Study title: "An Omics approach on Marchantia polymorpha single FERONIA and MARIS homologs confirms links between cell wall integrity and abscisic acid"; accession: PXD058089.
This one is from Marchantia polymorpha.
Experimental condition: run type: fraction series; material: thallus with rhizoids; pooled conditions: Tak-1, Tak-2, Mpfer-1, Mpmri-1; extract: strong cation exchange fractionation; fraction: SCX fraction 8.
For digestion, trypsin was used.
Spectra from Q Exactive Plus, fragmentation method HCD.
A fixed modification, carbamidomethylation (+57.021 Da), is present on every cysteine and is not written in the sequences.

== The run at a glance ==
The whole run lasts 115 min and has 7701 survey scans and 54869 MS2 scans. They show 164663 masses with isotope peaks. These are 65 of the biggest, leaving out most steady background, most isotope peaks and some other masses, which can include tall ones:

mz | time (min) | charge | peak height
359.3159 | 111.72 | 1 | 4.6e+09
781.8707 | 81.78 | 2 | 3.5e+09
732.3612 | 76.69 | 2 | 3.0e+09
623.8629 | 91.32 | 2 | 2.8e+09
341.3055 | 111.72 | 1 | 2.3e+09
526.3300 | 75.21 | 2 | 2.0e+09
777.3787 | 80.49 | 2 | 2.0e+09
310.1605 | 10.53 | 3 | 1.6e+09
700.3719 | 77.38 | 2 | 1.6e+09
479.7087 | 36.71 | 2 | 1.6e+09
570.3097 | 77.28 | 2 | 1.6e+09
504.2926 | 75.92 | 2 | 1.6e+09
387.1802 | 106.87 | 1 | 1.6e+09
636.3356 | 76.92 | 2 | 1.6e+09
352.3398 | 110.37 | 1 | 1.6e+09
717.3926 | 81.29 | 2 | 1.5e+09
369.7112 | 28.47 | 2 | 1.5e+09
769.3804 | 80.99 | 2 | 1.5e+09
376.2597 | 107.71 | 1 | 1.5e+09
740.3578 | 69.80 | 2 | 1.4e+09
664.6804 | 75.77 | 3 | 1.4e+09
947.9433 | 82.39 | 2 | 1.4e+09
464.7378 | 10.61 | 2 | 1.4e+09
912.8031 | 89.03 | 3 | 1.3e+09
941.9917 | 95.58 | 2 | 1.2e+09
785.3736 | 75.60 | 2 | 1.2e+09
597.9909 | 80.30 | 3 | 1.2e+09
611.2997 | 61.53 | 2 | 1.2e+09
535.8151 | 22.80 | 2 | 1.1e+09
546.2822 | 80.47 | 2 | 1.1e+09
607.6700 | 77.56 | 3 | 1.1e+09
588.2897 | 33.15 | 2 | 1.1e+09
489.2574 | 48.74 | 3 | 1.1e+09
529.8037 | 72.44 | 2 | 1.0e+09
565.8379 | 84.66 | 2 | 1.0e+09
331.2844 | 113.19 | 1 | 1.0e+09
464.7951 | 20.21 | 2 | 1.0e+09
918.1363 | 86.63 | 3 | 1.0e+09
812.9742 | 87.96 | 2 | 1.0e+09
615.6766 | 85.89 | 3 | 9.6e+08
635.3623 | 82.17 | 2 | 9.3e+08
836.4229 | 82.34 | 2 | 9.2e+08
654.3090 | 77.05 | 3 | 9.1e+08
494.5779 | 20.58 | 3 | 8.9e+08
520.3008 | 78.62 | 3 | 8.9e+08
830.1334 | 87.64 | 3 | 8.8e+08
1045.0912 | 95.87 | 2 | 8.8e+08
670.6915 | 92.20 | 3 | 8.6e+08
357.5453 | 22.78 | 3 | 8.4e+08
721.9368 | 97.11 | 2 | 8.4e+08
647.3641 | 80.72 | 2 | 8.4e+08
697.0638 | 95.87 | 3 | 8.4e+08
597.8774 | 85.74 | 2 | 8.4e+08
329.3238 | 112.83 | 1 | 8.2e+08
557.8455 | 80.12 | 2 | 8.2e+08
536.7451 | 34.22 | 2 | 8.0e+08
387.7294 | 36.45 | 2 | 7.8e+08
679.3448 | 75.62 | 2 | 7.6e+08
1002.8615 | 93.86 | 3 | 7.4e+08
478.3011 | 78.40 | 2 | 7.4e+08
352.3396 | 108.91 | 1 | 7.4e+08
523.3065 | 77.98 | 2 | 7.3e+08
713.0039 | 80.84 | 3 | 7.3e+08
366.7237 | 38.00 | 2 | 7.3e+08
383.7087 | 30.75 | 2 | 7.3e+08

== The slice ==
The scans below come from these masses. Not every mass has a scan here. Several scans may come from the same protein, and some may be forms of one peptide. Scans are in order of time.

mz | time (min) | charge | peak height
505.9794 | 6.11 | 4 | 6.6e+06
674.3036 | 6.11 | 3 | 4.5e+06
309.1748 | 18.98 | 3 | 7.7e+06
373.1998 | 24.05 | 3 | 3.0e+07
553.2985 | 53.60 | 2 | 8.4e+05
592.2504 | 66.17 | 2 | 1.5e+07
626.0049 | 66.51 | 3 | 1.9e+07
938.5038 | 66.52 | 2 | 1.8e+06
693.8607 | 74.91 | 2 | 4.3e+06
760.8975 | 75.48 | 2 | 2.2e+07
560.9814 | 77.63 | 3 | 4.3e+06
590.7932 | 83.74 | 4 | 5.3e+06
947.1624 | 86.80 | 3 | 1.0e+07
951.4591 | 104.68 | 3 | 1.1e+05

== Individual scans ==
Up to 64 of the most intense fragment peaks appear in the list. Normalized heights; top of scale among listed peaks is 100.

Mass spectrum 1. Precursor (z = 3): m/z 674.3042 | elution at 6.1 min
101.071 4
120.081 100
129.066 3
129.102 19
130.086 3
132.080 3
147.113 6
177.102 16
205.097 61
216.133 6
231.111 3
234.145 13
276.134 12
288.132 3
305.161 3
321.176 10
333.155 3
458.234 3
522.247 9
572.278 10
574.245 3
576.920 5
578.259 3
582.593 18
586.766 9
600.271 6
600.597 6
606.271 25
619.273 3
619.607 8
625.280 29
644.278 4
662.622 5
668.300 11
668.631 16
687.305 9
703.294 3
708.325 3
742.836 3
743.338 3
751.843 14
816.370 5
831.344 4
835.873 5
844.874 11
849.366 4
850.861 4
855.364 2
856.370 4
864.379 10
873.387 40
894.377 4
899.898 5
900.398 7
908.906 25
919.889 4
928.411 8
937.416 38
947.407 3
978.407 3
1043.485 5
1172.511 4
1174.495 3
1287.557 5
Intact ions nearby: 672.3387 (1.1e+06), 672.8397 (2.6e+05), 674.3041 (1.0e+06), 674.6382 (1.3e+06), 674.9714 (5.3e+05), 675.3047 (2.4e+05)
Identified fragments: 101.071 = int(GA-28); 120.081 = imm. F; 129.066 = int(GA); 129.102 = y1-18; 130.086 = y1-17; 147.113 = y1; 177.102 = a2; 205.097 = b2; 216.133 = y2-18; 234.145 = y2; 276.134 = b3; 305.161 = a4; 321.176 = y3; 333.155 = b4; 458.234 = y4; 522.247 = y10^2+; 572.278 = y5; 578.259 = y11-17^2+; 582.593 = y17^3+; 586.766 = y11^2+; 606.271 = y18^3+; 625.280 = y19^3+; 644.278 = y12^2+; 668.300 = p-18^3+; 668.631 = p-17^3+; 687.305 = y6; 708.325 = y13^2+; 742.836 = y14-18^2+; 743.338 = y14-17^2+; 751.843 = y14^2+; 816.370 = y15^2+; 835.873 = y16-18^2+; 844.874 = y16^2+; 849.366 = b9; 850.861 = b17^2+; 864.379 = y17-18^2+; 873.387 = y17^2+; 894.377 = b18^2+; 899.898 = y18-18^2+; 900.398 = y18-17^2+; 908.906 = y18^2+; 928.411 = y19-18^2+; 937.416 = y19^2+; 978.407 = b10; 1043.485 = y10; 1287.557 = y12
Candidate sequences:
- FGAGGESKDEGGNKDNHSSK: almost certain

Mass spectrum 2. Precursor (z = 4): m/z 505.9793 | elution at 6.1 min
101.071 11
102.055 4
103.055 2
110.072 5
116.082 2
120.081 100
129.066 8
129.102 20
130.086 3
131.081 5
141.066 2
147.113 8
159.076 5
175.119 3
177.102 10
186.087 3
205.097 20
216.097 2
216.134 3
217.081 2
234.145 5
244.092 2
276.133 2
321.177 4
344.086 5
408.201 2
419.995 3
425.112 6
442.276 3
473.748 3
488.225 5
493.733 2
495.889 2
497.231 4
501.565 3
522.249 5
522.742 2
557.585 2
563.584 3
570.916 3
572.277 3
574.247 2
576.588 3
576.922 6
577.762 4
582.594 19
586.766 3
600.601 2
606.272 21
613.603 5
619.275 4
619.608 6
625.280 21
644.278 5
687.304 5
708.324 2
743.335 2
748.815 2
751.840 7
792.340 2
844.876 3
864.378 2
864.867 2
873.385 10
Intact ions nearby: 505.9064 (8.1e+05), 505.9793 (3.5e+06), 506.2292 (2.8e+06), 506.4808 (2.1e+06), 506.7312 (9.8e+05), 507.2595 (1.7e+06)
Same neutral mass as scan 1, at another charge and at about the same time. Recurring here: that scan's y12^2+, y13^2+, y14^2+, y16^2+, y17^2+, y17^3+, y18^3+ and y19^3+.
Identified fragments: 101.071 = int(GA-28); 102.055 = imm. E; 110.072 = imm. H; 120.081 = imm. F; 129.066 = int(GA); 129.102 = y1-18; 130.086 = y1-17; 147.113 = y1; 177.102 = a2; 186.087 = int(GAG); 205.097 = b2; 216.134 = y2-18; 217.081 = int(ES); 234.145 = y2; 244.092 = int(GGE); 276.133 = b3; 321.177 = y3; 408.201 = y7^2+; 493.733 = y9^2+; 501.565 = y14^3+; 522.249 = y10^2+; 563.584 = y16^3+; 572.277 = y5; 577.762 = y11-18^2+; 582.594 = y17^3+; 586.766 = y11^2+; 606.272 = y18^3+; 625.280 = y19^3+; 644.278 = y12^2+; 687.304 = y6; 708.324 = y13^2+; 743.335 = y14-17^2+; 751.840 = y14^2+; 844.876 = y16^2+; 864.378 = y17-18^2+; 864.867 = y17-17^2+; 873.385 = y17^2+
Candidate sequences:
- FGAGGESKDEGGNKDNHSSK: almost certain

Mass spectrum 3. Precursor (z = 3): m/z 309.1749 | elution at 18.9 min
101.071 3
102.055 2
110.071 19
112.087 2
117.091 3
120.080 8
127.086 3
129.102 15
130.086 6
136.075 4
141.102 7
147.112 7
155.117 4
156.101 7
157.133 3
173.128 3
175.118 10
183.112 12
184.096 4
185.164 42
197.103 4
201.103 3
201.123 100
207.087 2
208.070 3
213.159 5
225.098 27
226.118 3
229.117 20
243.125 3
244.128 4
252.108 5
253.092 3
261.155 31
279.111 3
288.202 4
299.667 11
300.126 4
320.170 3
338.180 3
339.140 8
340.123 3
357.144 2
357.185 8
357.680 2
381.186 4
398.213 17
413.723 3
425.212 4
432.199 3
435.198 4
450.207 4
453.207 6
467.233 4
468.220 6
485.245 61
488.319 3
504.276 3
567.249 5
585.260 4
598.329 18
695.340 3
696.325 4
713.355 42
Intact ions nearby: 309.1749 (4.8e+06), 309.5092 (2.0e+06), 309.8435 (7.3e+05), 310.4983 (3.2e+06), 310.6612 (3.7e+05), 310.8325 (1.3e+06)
Identified fragments: 110.071 = imm. H; 129.102 = y1-18; 130.086 = y1-17; 147.112 = y1; 173.128 = int(IS-28); 183.112 = int(IS-18); 185.164 = a2; 197.103 = int(SH-28); 201.123 = int(IS); 207.087 = int(SH-18); 213.159 = b2; 225.098 = int(SH); 229.117 = int(ID); 243.125 = y4^2+; 244.128 = y2-17; 252.108 = int(HN); 261.155 = y2; 299.667 = y5^2+; 320.170 = int(ISH-18); 338.180 = int(ISH); 339.140 = int(SHN); 357.185 = y6^2+; 381.186 = y3-17; 398.213 = y3; 413.723 = y7^2+; 453.207 = int(DISH); 467.233 = y4-18; 468.220 = y4-17; 485.245 = y4; 598.329 = y5; 695.340 = y6-18; 696.325 = y6-17; 713.355 = y6
Candidate sequences:
- VIDISHNK: more likely than not
- VLDLSHNK: less likely
The I/L forms fit the peaks equally well.

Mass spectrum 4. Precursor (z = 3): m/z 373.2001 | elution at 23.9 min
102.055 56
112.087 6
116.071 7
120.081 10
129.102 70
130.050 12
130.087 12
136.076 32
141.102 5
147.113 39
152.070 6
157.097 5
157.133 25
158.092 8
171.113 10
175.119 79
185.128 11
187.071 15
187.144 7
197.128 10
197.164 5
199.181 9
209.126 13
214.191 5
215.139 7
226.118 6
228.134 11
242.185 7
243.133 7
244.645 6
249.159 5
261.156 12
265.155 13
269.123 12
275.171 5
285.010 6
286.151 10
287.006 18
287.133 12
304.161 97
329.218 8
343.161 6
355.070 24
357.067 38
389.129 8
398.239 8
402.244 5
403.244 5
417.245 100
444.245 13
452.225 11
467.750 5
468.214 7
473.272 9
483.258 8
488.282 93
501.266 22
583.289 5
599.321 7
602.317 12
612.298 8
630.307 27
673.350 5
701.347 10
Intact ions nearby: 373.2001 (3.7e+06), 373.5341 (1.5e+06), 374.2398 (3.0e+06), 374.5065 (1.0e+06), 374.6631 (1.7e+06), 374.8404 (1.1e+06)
Identified fragments: 102.055 = imm. E; 129.102 = y1-18; 130.087 = y1-17; 147.113 = y1; 244.645 = y4^2+; 261.156 = y2; 473.272 = a5; 483.258 = b5-18; 488.282 = y4; 501.266 = b5; 602.317 = a6; 612.298 = b6-18; 630.307 = b6
Candidate sequences:
- TGDKVEVQNK: more likely than not

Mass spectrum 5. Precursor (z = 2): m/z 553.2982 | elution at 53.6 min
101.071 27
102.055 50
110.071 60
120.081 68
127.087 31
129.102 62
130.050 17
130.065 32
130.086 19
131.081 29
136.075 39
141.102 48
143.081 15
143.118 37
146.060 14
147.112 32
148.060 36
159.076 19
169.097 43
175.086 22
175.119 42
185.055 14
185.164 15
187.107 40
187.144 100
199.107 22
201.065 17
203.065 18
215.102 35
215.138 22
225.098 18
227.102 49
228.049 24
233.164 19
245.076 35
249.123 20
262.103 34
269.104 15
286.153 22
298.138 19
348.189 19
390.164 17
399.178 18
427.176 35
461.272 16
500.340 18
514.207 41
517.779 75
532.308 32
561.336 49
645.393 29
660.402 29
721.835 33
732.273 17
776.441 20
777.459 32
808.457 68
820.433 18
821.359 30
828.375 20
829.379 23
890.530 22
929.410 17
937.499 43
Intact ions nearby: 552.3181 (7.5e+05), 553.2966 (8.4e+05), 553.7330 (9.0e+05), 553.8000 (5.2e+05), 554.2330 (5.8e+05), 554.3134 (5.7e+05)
Identified fragments: 102.055 = imm. E; 129.102 = y1-18; 130.086 = y1-17; 136.075 = imm. Y; 141.102 = a2; 147.112 = y1; 169.097 = b2; 298.138 = b3; 348.189 = y3; 390.164 = int(PEY); 461.272 = y4; 517.779 = y9^2+; 532.308 = y5; 645.393 = y6; 808.457 = y7; 937.499 = y8
Candidate sequences:
- APEYLALNSK: almost certain

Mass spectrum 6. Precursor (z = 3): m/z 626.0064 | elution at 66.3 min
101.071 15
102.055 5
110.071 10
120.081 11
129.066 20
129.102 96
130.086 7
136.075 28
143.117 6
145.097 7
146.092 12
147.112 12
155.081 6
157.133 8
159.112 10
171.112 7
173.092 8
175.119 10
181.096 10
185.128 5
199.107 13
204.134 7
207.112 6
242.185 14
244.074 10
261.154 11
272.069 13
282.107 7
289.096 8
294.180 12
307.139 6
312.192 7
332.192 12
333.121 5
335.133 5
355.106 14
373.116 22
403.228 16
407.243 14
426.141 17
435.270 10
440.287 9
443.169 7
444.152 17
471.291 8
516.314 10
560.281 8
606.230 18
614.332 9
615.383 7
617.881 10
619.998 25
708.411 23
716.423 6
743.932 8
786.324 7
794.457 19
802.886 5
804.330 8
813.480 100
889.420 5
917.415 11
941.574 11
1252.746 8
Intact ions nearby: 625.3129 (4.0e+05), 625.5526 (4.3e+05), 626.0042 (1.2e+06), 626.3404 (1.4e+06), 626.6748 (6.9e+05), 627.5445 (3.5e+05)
Identified fragments: 101.071 = a1; 129.066 = int(AG); 129.102 = y1-18; 130.086 = y1-17; 136.075 = imm. Y; 145.097 = int(TA-28); 147.112 = y1; 155.081 = int(TA-18); 157.133 = int(LA-28); 171.112 = int(PT-28); 173.092 = int(TA); 181.096 = int(PT-18); 185.128 = int(LA); 199.107 = int(PT); 204.134 = y2; 242.185 = int(LK); 261.154 = y3; 272.069 = b2-17; 289.096 = b2; 294.180 = int(PTL-18); 312.192 = int(PTL); 332.192 = y4; 333.121 = int(CTA); 373.116 = b3-17; 403.228 = y5; 407.243 = y9^2+; 440.287 = int(PTLK); 443.169 = b4-18; 444.152 = b4-17; 471.291 = y10^2+; 516.314 = y6; 606.230 = b5-18; 615.383 = y7; 617.881 = y13-18^2+; 619.998 = p-18^3+; 708.411 = y14^2+; 716.423 = y8; 743.932 = y15^2+; 794.457 = y16^2+; 804.330 = b7-18; 813.480 = y9; 917.415 = b8-18; 941.574 = y10; 1252.746 = y13
Candidate sequences:
- QCTAYPTLKPTVLAAGGK: almost certain

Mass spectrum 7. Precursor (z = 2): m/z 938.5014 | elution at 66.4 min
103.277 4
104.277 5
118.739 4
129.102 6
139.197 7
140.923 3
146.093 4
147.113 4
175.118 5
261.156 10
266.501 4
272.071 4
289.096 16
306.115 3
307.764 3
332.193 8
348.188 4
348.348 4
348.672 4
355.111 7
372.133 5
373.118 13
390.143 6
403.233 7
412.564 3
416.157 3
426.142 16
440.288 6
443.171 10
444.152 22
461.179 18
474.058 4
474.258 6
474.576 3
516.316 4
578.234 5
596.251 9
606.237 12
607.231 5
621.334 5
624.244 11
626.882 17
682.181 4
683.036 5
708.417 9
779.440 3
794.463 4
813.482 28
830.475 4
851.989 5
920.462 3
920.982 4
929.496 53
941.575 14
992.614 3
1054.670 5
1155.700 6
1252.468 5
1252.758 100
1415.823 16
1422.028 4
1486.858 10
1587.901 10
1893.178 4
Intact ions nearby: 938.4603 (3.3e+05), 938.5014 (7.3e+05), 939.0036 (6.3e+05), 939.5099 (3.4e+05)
Same neutral mass as scan 6, at another charge and at about the same time. Shared peaks include that scan's y4, y5, y6, y9, y10, y13, y14^2+ and y16^2+.
Identified fragments: 129.102 = y1-18; 147.113 = y1; 261.156 = y3; 272.071 = b2-17; 289.096 = b2; 332.193 = y4; 372.133 = b3-18; 373.118 = b3-17; 390.143 = b3; 403.233 = y5; 440.288 = int(PTLK); 443.171 = b4-18; 444.152 = b4-17; 461.179 = b4; 516.316 = y6; 596.251 = a5; 606.237 = b5-18; 624.244 = b5; 626.882 = y13^2+; 708.417 = y14^2+; 794.463 = y16^2+; 813.482 = y9; 929.496 = p-18^2+; 941.575 = y10; 1054.670 = y11; 1155.700 = y12; 1252.758 = y13; 1415.823 = y14; 1486.858 = y15; 1587.901 = y16
Candidate sequences:
- QCTAYPTLKPTVLAAGGK: almost certain

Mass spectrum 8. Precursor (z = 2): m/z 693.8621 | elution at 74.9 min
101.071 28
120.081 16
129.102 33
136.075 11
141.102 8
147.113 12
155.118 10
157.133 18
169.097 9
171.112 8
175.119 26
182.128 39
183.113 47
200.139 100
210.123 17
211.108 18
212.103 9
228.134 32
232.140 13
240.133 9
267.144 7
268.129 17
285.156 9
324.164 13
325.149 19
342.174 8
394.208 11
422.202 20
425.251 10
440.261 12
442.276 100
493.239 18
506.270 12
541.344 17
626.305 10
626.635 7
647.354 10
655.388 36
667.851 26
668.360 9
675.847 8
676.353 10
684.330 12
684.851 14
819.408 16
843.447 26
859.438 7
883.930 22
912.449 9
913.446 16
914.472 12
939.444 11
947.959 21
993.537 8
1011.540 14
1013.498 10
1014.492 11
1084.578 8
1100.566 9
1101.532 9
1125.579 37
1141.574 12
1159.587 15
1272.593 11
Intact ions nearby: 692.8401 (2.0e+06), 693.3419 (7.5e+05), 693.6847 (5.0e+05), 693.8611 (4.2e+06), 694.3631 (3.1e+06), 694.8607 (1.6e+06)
Identified fragments: -
Candidate sequences: unassigned

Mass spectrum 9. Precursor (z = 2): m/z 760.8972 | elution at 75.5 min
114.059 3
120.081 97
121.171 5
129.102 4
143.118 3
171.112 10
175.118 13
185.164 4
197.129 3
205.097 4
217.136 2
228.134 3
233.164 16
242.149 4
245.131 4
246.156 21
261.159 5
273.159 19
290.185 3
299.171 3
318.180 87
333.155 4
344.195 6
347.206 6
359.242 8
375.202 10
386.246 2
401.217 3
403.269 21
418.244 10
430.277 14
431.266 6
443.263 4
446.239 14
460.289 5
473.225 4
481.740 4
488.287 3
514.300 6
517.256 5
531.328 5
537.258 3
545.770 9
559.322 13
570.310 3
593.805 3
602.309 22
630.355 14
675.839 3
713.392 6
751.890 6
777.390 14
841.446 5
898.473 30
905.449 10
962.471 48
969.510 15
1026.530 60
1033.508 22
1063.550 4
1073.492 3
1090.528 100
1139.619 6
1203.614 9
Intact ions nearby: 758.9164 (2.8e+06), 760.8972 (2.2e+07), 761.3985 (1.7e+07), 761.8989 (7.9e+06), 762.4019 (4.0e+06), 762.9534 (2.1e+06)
Identified fragments: 120.081 = imm. F; 143.118 = a2; 171.112 = b2; 175.118 = y1; 205.097 = int(GF); 233.164 = int(FI-28); 242.149 = int(IGA); 246.156 = y2; 261.159 = int(FI); 290.185 = a3; 299.171 = int(IGAG); 318.180 = b3; 359.242 = y3; 375.202 = int(GFIG); 403.269 = a4; 430.277 = y4; 431.266 = b4; 460.289 = a5; 473.225 = y9-17^2+; 481.740 = y9^2+; 488.287 = b5; 517.256 = y10^2+; 531.328 = a6; 537.258 = y11-17^2+; 545.770 = y11^2+; 559.322 = b6; 570.310 = y12-64^2+; 602.309 = y12^2+; 630.355 = y6; 675.839 = y13^2+; 713.392 = y7-64; 751.890 = p-18^2+; 777.390 = y7; 841.446 = y8-64; 898.473 = y9-64; 905.449 = y8; 962.471 = b10; 969.510 = y10-64; 1026.530 = y11-64; 1033.508 = y10; 1090.528 = y11; 1139.619 = y12-64; 1203.614 = y12
Candidate sequences:
- LGFIGAGQM[Oxidation]AEAIAR: almost certain

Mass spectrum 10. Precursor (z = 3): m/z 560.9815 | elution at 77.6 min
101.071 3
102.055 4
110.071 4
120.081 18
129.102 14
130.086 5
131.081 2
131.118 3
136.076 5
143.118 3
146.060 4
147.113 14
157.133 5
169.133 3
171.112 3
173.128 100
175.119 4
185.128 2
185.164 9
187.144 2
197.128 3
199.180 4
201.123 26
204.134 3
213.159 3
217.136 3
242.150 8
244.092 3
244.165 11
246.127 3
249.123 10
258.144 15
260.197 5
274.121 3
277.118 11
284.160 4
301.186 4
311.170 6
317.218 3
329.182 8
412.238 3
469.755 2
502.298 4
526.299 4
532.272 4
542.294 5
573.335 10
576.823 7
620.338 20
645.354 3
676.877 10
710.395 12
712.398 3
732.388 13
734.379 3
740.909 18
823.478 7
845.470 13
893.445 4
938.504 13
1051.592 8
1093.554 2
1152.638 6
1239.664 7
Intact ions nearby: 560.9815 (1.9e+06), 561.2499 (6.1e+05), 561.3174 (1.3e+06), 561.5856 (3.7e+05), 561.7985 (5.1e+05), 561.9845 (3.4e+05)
Identified fragments: 101.071 = imm. Q; 110.071 = imm. H; 129.102 = y1-18; 130.086 = y1-17; 143.118 = int(LG-28); 147.113 = y1; 157.133 = int(AL-28); 171.112 = int(LG); 173.128 = a2; 185.128 = int(AL); 201.123 = b2; 242.150 = int(QL); 258.144 = b3; 260.197 = y2; 301.186 = a4; 311.170 = b4-18; 329.182 = b4; 412.238 = y7^2+; 469.755 = y8^2+; 502.298 = y4; 526.299 = y9^2+; 573.335 = y5; 576.823 = y10^2+; 620.338 = y11^2+; 676.877 = y12^2+; 710.395 = y6; 712.398 = y13^2+; 732.388 = y14-17^2+; 740.909 = y14^2+; 823.478 = y7; 938.504 = y8; 1051.592 = y9; 1152.638 = y10; 1239.664 = y11
Candidate sequences:
- SLGALSTLDLHANQLK: almost certain

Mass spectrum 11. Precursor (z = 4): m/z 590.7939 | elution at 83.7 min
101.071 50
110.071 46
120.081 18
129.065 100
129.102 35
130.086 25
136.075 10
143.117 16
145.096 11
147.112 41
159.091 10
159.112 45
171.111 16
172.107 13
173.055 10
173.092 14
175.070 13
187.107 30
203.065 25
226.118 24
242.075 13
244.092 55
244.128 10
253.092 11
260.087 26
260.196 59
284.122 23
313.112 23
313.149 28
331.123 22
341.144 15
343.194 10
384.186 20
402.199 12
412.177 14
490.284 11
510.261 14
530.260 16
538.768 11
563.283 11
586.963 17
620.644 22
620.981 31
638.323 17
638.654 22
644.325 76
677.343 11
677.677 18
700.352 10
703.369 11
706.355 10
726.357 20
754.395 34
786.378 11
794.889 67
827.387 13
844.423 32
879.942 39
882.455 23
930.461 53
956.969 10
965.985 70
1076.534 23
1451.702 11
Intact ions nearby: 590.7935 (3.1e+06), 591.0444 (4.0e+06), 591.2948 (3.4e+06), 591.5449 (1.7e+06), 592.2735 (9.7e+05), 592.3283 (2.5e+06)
Identified fragments: 101.071 = a2; 110.071 = imm. H; 120.081 = imm. F; 129.065 = b2; 129.102 = y1-18; 130.086 = y1-17; 136.075 = imm. Y; 143.117 = int(VA-28); 145.096 = int(AT-28); 147.112 = y1; 159.112 = int(SV-28); 171.111 = int(VA); 173.055 = int(GD); 173.092 = int(AT); 175.070 = int(DS-28); 187.107 = int(SV); 203.065 = int(DS); 226.118 = int(ATA-18); 242.075 = int(GDS-18); 244.092 = b3; 244.128 = int(ATA); 253.092 = int(HD); 260.087 = int(GDS); 260.196 = y2; 313.112 = b4-18; 331.123 = b4; 343.194 = int(VATA); 412.177 = b5-18; 490.284 = y4; 510.261 = y8^2+; 530.260 = y13^3+; 538.768 = y9^2+; 563.283 = y14^3+; 586.963 = y15^3+; 620.644 = y16^3+; 620.981 = y16^3+ isotope; 644.325 = y17^3+; 677.343 = y18^3+; 677.677 = y18^3+ isotope; 706.355 = y19^3+; 726.357 = y12^2+; 754.395 = y6; 786.378 = y13-17^2+; 794.889 = y13^2+; 844.423 = y14^2+; 879.942 = y15^2+; 882.455 = y7; 930.461 = y16^2+; 956.969 = y17-18^2+; 965.985 = y17^2+; 1076.534 = y9; 1451.702 = y12
Candidate sequences:
- AGDSVATAVHDFLGHQTYTELK: almost certain

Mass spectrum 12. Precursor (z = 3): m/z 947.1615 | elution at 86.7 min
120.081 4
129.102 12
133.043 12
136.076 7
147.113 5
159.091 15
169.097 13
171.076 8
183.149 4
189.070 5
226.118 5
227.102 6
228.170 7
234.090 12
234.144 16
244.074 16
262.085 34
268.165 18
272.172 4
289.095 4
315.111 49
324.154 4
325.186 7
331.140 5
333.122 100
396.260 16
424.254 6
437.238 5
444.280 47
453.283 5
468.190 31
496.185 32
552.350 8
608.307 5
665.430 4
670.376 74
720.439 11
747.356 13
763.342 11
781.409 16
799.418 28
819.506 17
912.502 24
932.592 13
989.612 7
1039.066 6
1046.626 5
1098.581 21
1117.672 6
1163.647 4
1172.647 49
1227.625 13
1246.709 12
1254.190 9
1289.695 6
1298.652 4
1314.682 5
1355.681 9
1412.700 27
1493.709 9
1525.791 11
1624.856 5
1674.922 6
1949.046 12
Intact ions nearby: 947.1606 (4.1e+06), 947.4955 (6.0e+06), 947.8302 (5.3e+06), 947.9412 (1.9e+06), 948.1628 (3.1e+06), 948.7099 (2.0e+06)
Identified fragments: 129.102 = y1-18; 133.043 = a1; 136.076 = imm. Y; 147.113 = y1; 159.091 = imm. W; 169.097 = int(PA); 226.118 = int(PQ); 227.102 = int(EP); 228.170 = int(VK); 234.090 = a2; 234.144 = y2; 244.074 = b2-18; 262.085 = b2; 268.165 = int(PAV); 315.111 = b3-18; 324.154 = int(PEP); 325.186 = int(PQV); 333.122 = b3; 396.260 = int(PAVK); 424.254 = int(PQVV); 437.238 = int(PEPI); 444.280 = y4; 453.283 = int(VKPQ); 468.190 = a4; 496.185 = b4; 608.307 = b11^2+; 670.376 = y6; 763.342 = b7; 781.409 = y7-18; 799.418 = y7; 912.502 = y8; 1039.066 = y19^2+; 1098.581 = y9; 1163.647 = y22-18^2+; 1172.647 = y22^2+; 1227.625 = y10; 1289.695 = y24^2+; 1298.652 = y11; 1314.682 = b12; 1355.681 = y12; 1412.700 = y13; 1525.791 = y14; 1624.856 = y15; 1949.046 = y18
Candidate sequences:
- CTAYPAVKPQVVLGGAEWLEPEPISK: almost certain

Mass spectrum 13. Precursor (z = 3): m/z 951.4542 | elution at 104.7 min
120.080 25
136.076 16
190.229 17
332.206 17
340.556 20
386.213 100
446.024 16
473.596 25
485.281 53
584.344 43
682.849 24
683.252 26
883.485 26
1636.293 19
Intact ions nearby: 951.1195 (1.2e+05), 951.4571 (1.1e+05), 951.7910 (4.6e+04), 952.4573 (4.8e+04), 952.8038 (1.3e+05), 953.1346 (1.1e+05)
Identified fragments: 120.080 = imm. F; 136.076 = imm. Y; 386.213 = y4; 485.281 = y5; 584.344 = y6; 883.485 = y9
Candidate sequences:
- GHNFALNATFDEVDADSYDALVVPGGR at M+2: about even

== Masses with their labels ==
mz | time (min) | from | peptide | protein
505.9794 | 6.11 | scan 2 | FGAGGESKDEGGNKDNHSSK | Uncharacterized protein (A0A176VXQ0)
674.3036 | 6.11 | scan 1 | FGAGGESKDEGGNKDNHSSK | Uncharacterized protein (A0A176VXQ0)
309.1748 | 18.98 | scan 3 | VIDISHNK (I or L uncertain) | Pyrroline-5-carboxylate reductase (A0A176W7J1)
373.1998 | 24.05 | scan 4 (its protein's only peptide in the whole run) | TGDKVEVQNK (uncertain) | J domain-containing protein (A0AAF6BT79), if the peptide is right (rests on one peptide)
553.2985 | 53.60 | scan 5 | APEYLALNSK | DJ-1/PfpI domain-containing protein (A0A176W651)
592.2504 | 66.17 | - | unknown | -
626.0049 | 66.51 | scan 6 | QCTAYPTLKPTVLAAGGK | DJ-1/PfpI domain-containing protein (A0A176W651)
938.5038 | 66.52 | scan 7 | QCTAYPTLKPTVLAAGGK | DJ-1/PfpI domain-containing protein (A0A176W651)
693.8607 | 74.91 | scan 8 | unknown | -
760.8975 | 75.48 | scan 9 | LGFIGAGQM[Oxidation]AEAIAR | Pyrroline-5-carboxylate reductase (A0A176W7J1)
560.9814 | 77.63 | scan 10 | SLGALSTLDLHANQLK | Pyrroline-5-carboxylate reductase (A0A176W7J1)
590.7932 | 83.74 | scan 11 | AGDSVATAVHDFLGHQTYTELK | DJ-1/PfpI domain-containing protein (A0A176W651)
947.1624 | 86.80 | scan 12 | CTAYPAVKPQVVLGGAEWLEPEPISK | DJ-1/PfpI domain-containing protein (A0A176W651)
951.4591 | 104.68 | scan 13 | GHNFALNATFDEVDADSYDALVVPGGR at M+2 (uncertain) | DJ-1/PfpI domain-containing protein (A0A176W651), if the peptide is right

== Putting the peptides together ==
- Scans 3, 9 and 10: 3 peptides of Pyrroline-5-carboxylate reductase (AXG93_2960s1330, A0A176W7J1). These scans cover residues 83-90, 239-254 and 674-688 of its 982 residues.
- Scans 5, 6, 7, 11 and 12: 4 peptides of DJ-1/PfpI domain-containing protein (AXG93_115s1600, A0A176W651). These scans cover residues 42-63, 135-152, 284-293 and 329-354 of its 387 residues. Scan 13 may belong here too.